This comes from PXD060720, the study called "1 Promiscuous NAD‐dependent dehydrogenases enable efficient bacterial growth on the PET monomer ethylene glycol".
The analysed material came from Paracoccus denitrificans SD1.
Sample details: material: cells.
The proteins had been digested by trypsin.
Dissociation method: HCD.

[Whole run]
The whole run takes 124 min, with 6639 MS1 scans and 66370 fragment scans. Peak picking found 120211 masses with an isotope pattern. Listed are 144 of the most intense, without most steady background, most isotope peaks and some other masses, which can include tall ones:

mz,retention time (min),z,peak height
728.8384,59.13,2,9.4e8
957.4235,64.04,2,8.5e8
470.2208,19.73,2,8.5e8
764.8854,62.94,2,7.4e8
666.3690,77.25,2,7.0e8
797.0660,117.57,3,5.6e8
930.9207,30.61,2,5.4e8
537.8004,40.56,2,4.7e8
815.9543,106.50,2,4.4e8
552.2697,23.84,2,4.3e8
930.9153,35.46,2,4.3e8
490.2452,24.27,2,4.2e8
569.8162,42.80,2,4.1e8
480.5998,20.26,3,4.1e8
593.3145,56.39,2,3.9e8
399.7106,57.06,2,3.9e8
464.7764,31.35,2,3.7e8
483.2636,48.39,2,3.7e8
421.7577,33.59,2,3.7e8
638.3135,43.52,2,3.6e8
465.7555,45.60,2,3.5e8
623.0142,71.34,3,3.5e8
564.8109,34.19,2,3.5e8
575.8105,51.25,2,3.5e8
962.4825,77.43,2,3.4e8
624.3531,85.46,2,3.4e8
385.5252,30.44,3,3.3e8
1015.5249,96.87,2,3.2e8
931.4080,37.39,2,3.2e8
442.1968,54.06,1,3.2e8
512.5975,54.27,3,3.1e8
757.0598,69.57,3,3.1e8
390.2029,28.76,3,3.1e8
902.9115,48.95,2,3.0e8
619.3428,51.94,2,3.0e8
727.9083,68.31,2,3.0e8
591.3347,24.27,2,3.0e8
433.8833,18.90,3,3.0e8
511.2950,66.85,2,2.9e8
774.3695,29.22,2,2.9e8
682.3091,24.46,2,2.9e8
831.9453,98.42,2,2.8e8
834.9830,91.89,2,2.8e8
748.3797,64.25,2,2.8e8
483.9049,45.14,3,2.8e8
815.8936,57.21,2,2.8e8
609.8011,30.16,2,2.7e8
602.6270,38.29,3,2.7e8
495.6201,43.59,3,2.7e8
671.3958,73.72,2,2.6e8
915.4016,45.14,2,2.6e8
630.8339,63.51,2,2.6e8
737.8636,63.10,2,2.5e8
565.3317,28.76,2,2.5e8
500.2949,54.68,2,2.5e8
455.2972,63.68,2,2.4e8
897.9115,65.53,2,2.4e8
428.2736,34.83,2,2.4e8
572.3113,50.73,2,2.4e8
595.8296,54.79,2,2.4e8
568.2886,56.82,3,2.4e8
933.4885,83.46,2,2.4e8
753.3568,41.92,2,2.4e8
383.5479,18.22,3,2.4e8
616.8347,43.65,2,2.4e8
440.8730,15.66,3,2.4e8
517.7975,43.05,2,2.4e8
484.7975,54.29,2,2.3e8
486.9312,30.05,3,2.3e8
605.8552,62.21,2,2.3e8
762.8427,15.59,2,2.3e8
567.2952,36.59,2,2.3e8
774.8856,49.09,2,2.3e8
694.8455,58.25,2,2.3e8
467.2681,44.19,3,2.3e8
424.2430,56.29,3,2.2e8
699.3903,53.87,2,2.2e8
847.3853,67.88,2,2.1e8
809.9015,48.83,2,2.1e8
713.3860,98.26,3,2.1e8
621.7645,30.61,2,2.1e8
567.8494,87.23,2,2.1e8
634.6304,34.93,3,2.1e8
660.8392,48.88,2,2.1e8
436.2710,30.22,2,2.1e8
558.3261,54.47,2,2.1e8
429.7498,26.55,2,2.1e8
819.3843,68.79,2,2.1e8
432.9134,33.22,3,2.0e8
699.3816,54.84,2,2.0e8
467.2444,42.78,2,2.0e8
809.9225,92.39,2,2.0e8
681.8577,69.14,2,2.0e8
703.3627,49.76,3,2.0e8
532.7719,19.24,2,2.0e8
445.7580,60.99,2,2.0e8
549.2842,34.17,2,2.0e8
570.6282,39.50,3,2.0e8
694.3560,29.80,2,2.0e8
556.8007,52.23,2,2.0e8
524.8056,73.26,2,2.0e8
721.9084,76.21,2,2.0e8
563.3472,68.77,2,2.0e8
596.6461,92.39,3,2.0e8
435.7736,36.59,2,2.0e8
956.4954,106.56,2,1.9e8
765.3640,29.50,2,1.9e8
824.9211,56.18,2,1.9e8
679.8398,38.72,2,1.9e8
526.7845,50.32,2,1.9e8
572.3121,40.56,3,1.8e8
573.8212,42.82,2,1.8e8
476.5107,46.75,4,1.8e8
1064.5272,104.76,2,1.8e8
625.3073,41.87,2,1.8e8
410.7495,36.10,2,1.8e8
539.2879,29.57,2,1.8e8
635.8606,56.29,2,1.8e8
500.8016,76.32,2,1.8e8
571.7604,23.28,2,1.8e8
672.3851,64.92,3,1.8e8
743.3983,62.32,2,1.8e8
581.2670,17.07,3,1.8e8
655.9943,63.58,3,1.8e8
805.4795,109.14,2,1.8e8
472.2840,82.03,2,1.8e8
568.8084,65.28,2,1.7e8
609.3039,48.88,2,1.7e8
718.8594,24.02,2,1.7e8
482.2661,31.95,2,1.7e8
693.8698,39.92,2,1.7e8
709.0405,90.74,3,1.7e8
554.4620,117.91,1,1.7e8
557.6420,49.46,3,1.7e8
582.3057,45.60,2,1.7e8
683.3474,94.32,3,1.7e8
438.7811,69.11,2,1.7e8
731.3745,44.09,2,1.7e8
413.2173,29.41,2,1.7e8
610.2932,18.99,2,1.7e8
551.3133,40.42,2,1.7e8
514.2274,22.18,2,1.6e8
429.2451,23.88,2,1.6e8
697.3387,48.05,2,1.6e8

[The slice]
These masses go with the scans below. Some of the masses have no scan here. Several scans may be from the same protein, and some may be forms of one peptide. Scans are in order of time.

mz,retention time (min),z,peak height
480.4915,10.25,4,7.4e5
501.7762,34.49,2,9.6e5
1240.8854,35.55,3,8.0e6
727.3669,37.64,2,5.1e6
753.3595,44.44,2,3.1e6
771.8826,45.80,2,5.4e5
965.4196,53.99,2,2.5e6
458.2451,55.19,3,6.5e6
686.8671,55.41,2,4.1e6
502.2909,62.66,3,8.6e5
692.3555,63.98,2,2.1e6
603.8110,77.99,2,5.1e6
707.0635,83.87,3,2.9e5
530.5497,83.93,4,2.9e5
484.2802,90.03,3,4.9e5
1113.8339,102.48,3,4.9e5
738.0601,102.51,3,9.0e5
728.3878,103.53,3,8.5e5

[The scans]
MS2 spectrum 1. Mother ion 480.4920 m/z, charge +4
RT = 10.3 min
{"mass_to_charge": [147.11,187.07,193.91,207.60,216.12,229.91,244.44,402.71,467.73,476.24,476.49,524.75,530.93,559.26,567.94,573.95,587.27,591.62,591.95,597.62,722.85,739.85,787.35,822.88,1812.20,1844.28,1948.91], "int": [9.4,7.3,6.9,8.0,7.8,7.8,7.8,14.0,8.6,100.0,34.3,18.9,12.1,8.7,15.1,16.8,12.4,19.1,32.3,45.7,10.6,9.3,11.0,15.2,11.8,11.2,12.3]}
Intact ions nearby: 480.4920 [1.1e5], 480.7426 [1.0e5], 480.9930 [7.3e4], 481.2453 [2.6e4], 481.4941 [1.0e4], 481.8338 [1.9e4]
Best candidate: no confident match

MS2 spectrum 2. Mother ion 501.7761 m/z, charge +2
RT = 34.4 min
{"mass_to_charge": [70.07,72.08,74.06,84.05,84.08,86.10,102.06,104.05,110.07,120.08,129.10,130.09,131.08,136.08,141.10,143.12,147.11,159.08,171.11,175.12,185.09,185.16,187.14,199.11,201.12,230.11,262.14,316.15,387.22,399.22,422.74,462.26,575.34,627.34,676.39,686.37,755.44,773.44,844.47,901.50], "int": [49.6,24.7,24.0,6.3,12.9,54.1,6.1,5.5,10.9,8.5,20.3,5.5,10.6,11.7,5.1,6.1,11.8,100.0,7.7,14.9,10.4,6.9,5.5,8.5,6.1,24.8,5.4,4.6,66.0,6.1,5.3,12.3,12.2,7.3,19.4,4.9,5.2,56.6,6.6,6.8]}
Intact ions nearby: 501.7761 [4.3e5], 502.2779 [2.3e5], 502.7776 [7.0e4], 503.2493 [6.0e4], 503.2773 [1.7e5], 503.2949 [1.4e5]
Best candidate: unidentified

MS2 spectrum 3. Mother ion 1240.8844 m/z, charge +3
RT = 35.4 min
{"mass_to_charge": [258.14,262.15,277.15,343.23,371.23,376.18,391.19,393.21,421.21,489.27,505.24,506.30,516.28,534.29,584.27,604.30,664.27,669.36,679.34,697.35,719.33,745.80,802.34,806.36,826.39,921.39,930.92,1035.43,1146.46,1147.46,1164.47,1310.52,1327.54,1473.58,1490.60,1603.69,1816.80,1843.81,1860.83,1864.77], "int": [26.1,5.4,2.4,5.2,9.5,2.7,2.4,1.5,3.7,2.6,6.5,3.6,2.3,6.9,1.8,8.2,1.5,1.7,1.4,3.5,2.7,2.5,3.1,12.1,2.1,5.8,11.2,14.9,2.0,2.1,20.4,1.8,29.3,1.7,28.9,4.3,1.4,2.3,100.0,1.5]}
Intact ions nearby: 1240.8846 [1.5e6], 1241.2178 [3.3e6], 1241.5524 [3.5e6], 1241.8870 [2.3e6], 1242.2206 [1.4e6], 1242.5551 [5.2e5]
Best candidate: none found

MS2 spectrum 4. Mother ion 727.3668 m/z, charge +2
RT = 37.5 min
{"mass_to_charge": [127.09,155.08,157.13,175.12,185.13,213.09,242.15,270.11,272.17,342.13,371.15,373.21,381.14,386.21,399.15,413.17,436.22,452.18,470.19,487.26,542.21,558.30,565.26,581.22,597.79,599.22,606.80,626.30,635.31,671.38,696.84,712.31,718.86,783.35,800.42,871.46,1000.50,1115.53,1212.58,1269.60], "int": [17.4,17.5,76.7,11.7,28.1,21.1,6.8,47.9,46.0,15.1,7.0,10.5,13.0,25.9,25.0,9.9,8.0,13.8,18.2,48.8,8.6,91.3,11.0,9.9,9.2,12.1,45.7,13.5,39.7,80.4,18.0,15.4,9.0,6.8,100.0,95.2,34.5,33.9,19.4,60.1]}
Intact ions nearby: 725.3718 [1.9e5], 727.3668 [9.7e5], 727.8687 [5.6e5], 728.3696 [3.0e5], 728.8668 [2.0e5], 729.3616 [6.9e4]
Best candidate: AIGPDEAELATNPR (99%)
Marked peaks: int(GP-CO) 127.09; int(GP) 155.08; a2 157.13; y1 175.12; b2 185.13; int(PD) 213.09; b3 242.15; int(GPD) 270.11; y2 272.17; int(PDE) 342.13; y3 386.21; int(GPDE) 399.15; int(PDEA) 413.17; b5-H2O 436.22; y4 487.26; int(PDEAE) 542.21; y5 558.30; b6-H2O 565.26; y11-H2O²⁺ 597.79; y11²⁺ 606.80; y12-H2O²⁺ 626.30; y12²⁺ 635.31; y6 671.38; prec-NH3²⁺ 718.86; b8 783.35; y7 800.42; y8 871.46; y9 1000.50; y10 1115.53; y11 1212.58; y12 1269.60

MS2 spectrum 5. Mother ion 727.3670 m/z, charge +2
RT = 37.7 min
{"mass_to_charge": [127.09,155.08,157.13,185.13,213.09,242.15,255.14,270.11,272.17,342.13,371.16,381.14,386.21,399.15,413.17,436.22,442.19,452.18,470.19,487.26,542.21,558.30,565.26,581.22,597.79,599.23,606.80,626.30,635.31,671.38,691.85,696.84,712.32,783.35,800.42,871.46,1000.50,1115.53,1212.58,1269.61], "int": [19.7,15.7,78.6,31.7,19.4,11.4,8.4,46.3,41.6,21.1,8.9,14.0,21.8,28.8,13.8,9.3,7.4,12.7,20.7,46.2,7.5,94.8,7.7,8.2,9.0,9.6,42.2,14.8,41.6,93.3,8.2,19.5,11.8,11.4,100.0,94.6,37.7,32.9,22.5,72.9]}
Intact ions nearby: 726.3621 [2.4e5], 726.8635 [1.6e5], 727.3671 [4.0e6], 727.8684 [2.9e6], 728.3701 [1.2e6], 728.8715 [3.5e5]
The same precursor as scan 4 and at about the same time. Recurring here: that scan's y7, y8, y9, y10, y11, y11²⁺, y12 and y12²⁺.
Best candidate: AIGPDEAELATNPR (99%)
Marked peaks: int(GP-CO) 127.09; int(GP) 155.08; a2 157.13; b2 185.13; int(PD) 213.09; b3 242.15; y2-NH3 255.14; int(GPD) 270.11; y2 272.17; int(PDE) 342.13; y3 386.21; int(GPDE) 399.15; int(PDEA) 413.17; b5-H2O 436.22; y4 487.26; int(PDEAE) 542.21; y5 558.30; b6-H2O 565.26; y11-H2O²⁺ 597.79; y11²⁺ 606.80; y12-H2O²⁺ 626.30; y12²⁺ 635.31; y6 671.38; y13²⁺ 691.85; b8 783.35; y7 800.42; y8 871.46; y9 1000.50; y10 1115.53; y11 1212.58; y12 1269.61

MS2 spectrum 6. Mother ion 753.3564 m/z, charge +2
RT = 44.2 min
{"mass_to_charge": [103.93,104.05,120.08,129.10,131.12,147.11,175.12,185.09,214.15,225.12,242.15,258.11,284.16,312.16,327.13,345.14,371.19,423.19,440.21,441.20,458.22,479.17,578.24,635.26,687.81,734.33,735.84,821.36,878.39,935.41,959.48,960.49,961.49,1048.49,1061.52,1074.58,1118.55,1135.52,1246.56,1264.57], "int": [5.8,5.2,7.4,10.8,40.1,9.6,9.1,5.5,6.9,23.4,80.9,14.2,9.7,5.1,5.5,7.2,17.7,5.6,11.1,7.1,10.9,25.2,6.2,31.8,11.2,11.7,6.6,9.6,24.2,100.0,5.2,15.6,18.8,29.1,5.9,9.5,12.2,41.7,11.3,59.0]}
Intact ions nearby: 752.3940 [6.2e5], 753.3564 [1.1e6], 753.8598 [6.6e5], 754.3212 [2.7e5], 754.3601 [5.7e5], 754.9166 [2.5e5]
Best candidate: unknown

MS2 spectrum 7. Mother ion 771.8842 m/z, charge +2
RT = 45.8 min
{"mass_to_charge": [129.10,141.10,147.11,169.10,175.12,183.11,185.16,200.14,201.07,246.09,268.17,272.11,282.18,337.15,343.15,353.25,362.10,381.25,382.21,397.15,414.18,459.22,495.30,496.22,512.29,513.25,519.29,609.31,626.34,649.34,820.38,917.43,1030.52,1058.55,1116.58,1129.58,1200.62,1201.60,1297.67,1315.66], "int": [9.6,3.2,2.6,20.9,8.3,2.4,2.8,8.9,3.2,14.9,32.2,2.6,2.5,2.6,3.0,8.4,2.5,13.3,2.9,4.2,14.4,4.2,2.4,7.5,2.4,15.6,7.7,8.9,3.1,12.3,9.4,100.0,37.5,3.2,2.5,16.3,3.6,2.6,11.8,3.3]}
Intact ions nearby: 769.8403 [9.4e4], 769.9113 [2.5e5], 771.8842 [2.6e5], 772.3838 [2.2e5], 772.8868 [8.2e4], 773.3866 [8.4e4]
Best candidate: MNPAVLPGEDSGSIR (98%)
Marked peaks: int(PA-CO) 141.10; int(PA) 169.10; y1 175.12; b2 246.09; int(PAV) 268.17; b3 343.15; int(PAVL) 381.25; int(NPAV) 382.21; b4-NH3 397.15; b4 414.18; y9²⁺ 459.22; b5-NH3 496.22; b5 513.25; y5 519.29; b6-NH3 609.31; b6 626.34; y13²⁺ 649.34; y8 820.38; y9 917.43; y10 1030.52; y11 1129.58; y12 1200.62; y13 1297.67

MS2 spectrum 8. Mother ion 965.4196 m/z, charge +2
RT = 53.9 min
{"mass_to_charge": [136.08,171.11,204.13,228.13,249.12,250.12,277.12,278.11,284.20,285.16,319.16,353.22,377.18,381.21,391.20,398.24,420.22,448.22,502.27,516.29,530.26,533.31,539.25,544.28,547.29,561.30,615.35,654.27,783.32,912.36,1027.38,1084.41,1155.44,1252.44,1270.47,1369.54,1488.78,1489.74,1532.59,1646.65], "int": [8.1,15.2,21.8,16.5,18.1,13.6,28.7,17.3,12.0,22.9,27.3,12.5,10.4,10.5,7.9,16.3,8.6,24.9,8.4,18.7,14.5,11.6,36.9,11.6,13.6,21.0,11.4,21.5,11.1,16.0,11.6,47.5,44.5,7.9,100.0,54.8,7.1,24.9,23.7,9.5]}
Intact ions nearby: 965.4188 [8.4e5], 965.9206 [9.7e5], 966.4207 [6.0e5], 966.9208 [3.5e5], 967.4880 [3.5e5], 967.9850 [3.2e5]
Best candidate: no peptide assigned

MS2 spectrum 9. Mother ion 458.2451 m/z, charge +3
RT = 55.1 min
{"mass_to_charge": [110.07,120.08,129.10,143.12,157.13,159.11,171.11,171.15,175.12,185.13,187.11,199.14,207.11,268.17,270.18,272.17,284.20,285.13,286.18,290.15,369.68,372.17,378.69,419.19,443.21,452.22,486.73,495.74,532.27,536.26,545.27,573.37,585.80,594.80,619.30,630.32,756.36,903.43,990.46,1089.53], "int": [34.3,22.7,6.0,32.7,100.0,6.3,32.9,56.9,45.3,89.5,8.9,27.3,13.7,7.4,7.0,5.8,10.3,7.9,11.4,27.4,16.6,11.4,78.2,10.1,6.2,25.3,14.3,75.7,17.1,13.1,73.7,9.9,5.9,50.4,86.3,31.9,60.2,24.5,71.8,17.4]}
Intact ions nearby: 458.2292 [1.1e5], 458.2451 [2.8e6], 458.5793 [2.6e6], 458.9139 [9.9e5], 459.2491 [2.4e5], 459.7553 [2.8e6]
Best candidate: LAVVSFHSLEDR (99%)
Marked peaks: imm(H) 110.07; imm(F) 120.08; int(AV-CO) 143.12; a2 157.13; int(VS-CO) 159.11; int(AV) 171.11; int(VV-CO) 171.15; y1 175.12; b2 185.13; int(VS) 187.11; int(VV) 199.14; int(VVS-H2O) 268.17; int(AVV) 270.18; b3 284.20; int(FH) 285.13; int(VVS) 286.18; y2 290.15; y6-H2O²⁺ 369.68; int(SFH) 372.17; y6²⁺ 378.69; y3 419.19; y7-H2O²⁺ 443.21; y7²⁺ 452.22; y8-H2O²⁺ 486.73; y8²⁺ 495.74; y4 532.27; y9-H2O²⁺ 536.26; y9²⁺ 545.27; y10-H2O²⁺ 585.80; y10²⁺ 594.80; y5 619.30; y11²⁺ 630.32; y6 756.36; y7 903.43; y8 990.46; y9 1089.53

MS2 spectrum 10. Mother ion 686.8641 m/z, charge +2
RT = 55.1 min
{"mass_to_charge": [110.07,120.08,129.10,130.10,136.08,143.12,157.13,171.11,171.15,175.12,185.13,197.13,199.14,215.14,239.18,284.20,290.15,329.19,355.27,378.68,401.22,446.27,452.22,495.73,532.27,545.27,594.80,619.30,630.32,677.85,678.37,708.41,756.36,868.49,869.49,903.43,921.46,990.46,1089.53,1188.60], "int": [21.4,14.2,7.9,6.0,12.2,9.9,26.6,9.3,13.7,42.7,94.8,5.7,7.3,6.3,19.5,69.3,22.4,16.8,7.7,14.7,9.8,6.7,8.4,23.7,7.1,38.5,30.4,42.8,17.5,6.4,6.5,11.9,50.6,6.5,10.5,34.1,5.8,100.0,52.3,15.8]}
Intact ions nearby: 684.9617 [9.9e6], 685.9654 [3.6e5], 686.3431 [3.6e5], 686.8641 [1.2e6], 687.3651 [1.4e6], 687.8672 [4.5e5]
Same neutral mass as scan 9, in a different charge state and at about the same time. The peaks in common include that scan's y7, y7²⁺, y8, y8²⁺, y9, y9²⁺, y10²⁺ and y11²⁺.
Best candidate: LAVVSFHSLEDR (99%)
Marked peaks: imm(H) 110.07; imm(F) 120.08; int(AV-CO) 143.12; a2 157.13; int(AV) 171.11; int(VV-CO) 171.15; y1 175.12; b2 185.13; int(VV) 199.14; b3 284.20; y2 290.15; y6²⁺ 378.68; y7²⁺ 452.22; y8²⁺ 495.73; y4 532.27; y9²⁺ 545.27; y10²⁺ 594.80; y5 619.30; y11²⁺ 630.32; prec-H2O²⁺ 677.85; y6 756.36; y7 903.43; y8 990.46; y9 1089.53; y10 1188.60

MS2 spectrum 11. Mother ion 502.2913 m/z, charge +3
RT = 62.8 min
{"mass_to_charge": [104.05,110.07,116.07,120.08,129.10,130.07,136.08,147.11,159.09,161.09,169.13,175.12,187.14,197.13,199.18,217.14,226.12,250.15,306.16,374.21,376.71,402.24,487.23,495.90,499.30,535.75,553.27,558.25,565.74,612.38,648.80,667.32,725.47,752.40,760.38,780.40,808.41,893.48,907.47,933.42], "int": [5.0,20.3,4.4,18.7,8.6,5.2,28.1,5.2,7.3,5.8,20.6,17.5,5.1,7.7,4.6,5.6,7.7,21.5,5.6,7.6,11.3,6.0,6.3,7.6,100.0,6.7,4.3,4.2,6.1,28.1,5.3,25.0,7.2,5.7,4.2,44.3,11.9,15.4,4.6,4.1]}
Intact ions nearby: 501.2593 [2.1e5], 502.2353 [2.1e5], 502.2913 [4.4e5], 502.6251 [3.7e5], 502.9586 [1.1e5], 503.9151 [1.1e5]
Best candidate: SSGHLANILIPQVR (99%)
Marked peaks: imm(H) 110.07; y1 175.12; int(PQ) 226.12; y4²⁺ 250.15; y3 402.24; y4 499.30; b6 553.27; y5 612.38; b7 667.32; y6 725.47; a8 752.40; b8 780.40; b9 893.48

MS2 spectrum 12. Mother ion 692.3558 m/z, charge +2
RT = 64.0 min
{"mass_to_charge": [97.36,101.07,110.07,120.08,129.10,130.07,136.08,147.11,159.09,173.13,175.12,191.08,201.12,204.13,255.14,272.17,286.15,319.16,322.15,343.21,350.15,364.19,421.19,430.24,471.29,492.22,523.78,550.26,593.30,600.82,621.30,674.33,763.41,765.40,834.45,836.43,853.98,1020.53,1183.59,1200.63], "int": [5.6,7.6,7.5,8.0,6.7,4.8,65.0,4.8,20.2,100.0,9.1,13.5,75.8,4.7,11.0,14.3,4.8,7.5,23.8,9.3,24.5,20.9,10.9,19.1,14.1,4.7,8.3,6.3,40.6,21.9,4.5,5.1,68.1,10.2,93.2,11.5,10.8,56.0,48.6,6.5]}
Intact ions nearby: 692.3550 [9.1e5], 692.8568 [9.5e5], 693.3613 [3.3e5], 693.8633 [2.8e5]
Best candidate: TVYWAAVYSAPR (99%)
Marked peaks: imm(Y) 136.08; imm(W) 159.09; a2 173.13; y1 175.12; b2 201.12; y2-NH3 255.14; y2 272.17; int(YW-CO) 322.15; y3 343.21; int(YW) 350.15; b3 364.19; int(YWA) 421.19; y4 430.24; int(YWAA) 492.22; b4 550.26; y5 593.30; b5 621.30; b6-H2O 674.33; y7 763.41; y8 834.45; y9 1020.53; y10 1183.59

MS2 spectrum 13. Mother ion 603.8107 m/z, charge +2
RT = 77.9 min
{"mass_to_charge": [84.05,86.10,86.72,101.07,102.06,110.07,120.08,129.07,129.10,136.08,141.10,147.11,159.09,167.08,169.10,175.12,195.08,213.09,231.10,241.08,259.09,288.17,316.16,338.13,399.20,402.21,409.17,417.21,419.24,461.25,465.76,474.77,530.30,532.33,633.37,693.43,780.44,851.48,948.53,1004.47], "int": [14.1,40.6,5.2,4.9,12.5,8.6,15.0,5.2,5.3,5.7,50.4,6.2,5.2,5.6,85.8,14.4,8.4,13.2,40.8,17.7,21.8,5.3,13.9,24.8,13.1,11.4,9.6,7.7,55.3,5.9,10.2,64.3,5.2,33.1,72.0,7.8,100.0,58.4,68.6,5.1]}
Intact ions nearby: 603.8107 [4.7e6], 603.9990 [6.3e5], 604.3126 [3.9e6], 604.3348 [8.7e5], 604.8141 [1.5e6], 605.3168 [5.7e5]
Best candidate: EEPAFTLPFR (99%)
Marked peaks: imm(E-H2O) 84.05; imm(L/I) 86.10; a1 102.06; imm(F) 120.08; int(PA-CO) 141.10; int(PA) 169.10; y1 175.12; a2 231.10; b2-H2O 241.08; b2 259.09; int(PAF) 316.16; b3-H2O 338.13; y3-NH3 402.21; b4-H2O 409.17; int(PAFT) 417.21; y3 419.24; y8-H2O²⁺ 465.76; y8²⁺ 474.77; int(PAFTL) 530.30; y4 532.33; y5 633.37; y6 780.44; y7 851.48; y8 948.53

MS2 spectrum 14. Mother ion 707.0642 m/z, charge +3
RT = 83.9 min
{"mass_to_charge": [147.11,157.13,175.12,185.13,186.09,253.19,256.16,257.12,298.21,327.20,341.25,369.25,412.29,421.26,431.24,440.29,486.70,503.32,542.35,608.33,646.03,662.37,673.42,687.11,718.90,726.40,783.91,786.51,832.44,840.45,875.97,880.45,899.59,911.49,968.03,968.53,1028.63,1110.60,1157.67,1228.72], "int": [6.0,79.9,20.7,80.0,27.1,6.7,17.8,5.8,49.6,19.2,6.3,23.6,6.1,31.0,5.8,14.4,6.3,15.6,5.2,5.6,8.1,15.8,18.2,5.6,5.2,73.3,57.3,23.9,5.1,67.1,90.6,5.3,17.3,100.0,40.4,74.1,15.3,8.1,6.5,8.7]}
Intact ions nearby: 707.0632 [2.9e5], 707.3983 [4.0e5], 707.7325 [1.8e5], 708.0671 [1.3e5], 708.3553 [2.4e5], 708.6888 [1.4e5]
Best candidate: ALLAALDQGRPGHAVLDVFR (99%)
Marked peaks: a2 157.13; y1 175.12; b2 185.13; int(QG) 186.09; int(LAA) 256.16; b3 298.21; a4 341.25; b4 369.25; a5 412.29; y3 421.26; b5 440.29; y12²⁺ 662.37; y13²⁺ 726.40; y14²⁺ 783.91; y15²⁺ 840.45; y16²⁺ 875.97; y17²⁺ 911.49; y18²⁺ 968.03; y18²⁺+i 968.53; y10 1110.60

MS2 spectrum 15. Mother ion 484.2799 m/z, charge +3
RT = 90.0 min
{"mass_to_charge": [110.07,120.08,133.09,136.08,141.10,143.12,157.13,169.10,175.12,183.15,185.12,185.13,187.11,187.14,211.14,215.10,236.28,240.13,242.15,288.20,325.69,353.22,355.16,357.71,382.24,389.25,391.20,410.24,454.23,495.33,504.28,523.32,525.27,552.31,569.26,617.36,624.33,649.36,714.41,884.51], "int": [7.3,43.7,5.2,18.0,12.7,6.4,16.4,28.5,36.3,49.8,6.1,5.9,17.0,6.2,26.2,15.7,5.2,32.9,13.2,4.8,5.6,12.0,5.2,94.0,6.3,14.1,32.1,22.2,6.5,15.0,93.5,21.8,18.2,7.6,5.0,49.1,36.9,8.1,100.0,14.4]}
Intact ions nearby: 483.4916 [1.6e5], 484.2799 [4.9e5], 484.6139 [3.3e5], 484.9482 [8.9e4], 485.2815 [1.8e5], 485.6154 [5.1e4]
Best candidate: VDPAALGLPLLSER (99%)
Marked peaks: int(PA-CO) 141.10; int(AL-CO) 157.13; int(PA) 169.10; y1 175.12; int(LP-CO) 183.15; int(AL) 185.13; a2 187.11; int(LP) 211.14; b2 215.10; int(PAA) 240.13; int(ALG) 242.15; int(PAAL) 353.22; int(DPAA) 355.16; y6²⁺ 357.71; y3 391.20; int(PAALG) 410.24; b5 454.23; y4 504.28; int(PAALGL) 523.32; y5 617.36; b7 624.33; y6 714.41; y8 884.51

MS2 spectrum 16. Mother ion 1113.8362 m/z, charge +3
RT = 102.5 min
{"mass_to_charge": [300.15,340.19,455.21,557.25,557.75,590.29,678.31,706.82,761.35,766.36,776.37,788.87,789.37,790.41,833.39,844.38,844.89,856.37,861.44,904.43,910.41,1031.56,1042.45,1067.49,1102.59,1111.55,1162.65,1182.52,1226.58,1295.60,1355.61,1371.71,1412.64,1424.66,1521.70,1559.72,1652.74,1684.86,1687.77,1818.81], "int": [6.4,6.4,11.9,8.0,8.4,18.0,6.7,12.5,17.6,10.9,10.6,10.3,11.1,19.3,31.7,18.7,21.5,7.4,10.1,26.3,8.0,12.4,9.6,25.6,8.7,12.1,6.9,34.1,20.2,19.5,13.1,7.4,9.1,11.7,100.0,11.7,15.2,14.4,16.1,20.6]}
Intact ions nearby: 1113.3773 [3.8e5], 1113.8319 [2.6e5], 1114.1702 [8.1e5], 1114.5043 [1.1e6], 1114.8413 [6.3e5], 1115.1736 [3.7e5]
Best candidate: none found

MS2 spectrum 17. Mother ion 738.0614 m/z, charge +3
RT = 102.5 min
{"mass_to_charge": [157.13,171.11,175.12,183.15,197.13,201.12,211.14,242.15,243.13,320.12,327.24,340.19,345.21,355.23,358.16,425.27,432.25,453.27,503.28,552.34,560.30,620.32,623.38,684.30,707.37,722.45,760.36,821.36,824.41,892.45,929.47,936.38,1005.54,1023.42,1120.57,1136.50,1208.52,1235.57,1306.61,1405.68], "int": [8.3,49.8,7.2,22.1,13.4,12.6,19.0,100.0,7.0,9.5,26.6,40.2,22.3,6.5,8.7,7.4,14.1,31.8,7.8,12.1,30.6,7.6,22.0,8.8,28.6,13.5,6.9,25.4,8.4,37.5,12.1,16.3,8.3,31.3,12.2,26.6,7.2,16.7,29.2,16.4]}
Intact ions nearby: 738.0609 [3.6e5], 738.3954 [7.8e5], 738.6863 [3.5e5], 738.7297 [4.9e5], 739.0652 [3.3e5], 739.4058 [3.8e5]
Best candidate: unassigned
Part of the spectrum fits: MSLDELAEGFDLGQFGASPTK (3+), giving y3 345.21; y4 432.25; y5 503.28; y6 560.30; y7 707.37; y9 892.45; y10 1005.54; y11 1120.57; b11 1208.52

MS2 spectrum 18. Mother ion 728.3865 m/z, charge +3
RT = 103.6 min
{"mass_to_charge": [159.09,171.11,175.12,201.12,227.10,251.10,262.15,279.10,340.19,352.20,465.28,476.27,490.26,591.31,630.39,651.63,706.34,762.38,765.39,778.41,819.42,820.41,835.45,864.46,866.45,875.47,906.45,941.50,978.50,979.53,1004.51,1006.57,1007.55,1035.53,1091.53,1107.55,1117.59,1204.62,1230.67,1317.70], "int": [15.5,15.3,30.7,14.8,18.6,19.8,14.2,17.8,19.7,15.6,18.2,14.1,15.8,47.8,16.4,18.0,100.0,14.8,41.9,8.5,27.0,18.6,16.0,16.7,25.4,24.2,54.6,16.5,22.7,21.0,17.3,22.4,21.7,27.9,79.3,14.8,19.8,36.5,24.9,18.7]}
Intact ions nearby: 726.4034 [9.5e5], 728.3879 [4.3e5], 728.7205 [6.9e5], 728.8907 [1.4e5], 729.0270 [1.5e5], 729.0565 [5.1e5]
Best candidate: LGMNVLTHLLGQSIDTVESR (99%)
Marked peaks: b2 171.11; y1 175.12; int(SI) 201.12; y2 262.15; int(LTH) 352.20; int(LTHL) 465.28; y4 490.26; y5 591.31; y6 706.34; y14²⁺ 778.41; y7 819.42; b8 866.45; y16-H2O²⁺ 875.47; y8 906.45; y17²⁺ 941.50; b9 979.53; y19²⁺ 1035.53; y10 1091.53; y11 1204.62; y12 1317.70

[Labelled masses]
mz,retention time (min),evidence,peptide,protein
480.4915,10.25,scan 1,not assigned,-
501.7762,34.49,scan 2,not assigned,-
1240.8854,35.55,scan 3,not assigned,-
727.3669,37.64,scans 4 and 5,AIGPDEAELATNPR,rsmH
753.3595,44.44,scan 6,not assigned,-
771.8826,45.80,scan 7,MNPAVLPGEDSGSIR,Amino acid adenylation domain (A1B0A6)
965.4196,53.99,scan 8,not assigned,-
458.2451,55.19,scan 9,LAVVSFHSLEDR,rsmH
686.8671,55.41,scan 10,LAVVSFHSLEDR,rsmH
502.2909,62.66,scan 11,SSGHLANILIPQVR,Allergen V5/Tpx-1 family protein (A1B3K1)
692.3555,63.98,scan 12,TVYWAAVYSAPR,Allergen V5/Tpx-1 family protein (A1B3K1)
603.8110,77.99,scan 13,EEPAFTLPFR,rsmH
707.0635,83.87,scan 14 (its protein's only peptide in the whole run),ALLAALDQGRPGHAVLDVFR,"D-isomer specific 2-hydroxyacid dehydrogenase, NAD-binding protein (A1B9A9) (rests on one peptide)"
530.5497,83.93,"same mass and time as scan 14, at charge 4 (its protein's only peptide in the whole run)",ALLAALDQGRPGHAVLDVFR,"D-isomer specific 2-hydroxyacid dehydrogenase, NAD-binding protein (A1B9A9) (rests on one peptide)"
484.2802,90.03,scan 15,VDPAALGLPLLSER,rsmH
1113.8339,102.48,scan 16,not assigned,-
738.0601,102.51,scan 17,not assigned,-
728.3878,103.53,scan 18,LGMNVLTHLLGQSIDTVESR,Amino acid adenylation domain (A1B0A6)

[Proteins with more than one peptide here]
- Scans 4, 5, 9, 10, 13 and 15: 4 peptides of Ribosomal RNA small subunit methyltransferase H (rsmH, A1AZK1). These scans cover residues 227-238, 264-273, 275-288 and 307-320 of its 322 residues.
- Scans 7 and 18: 2 peptides of Amino acid adenylation domain (Pden_0838, A1B0A6). These scans cover residues 317-331 and 936-955 of its 1541 residues.
- Scans 11 and 12: 2 peptides of Allergen V5/Tpx-1 family protein (Pden_2003, A1B3K1). These scans cover residues 102-115 and 129-140 of its 140 residues.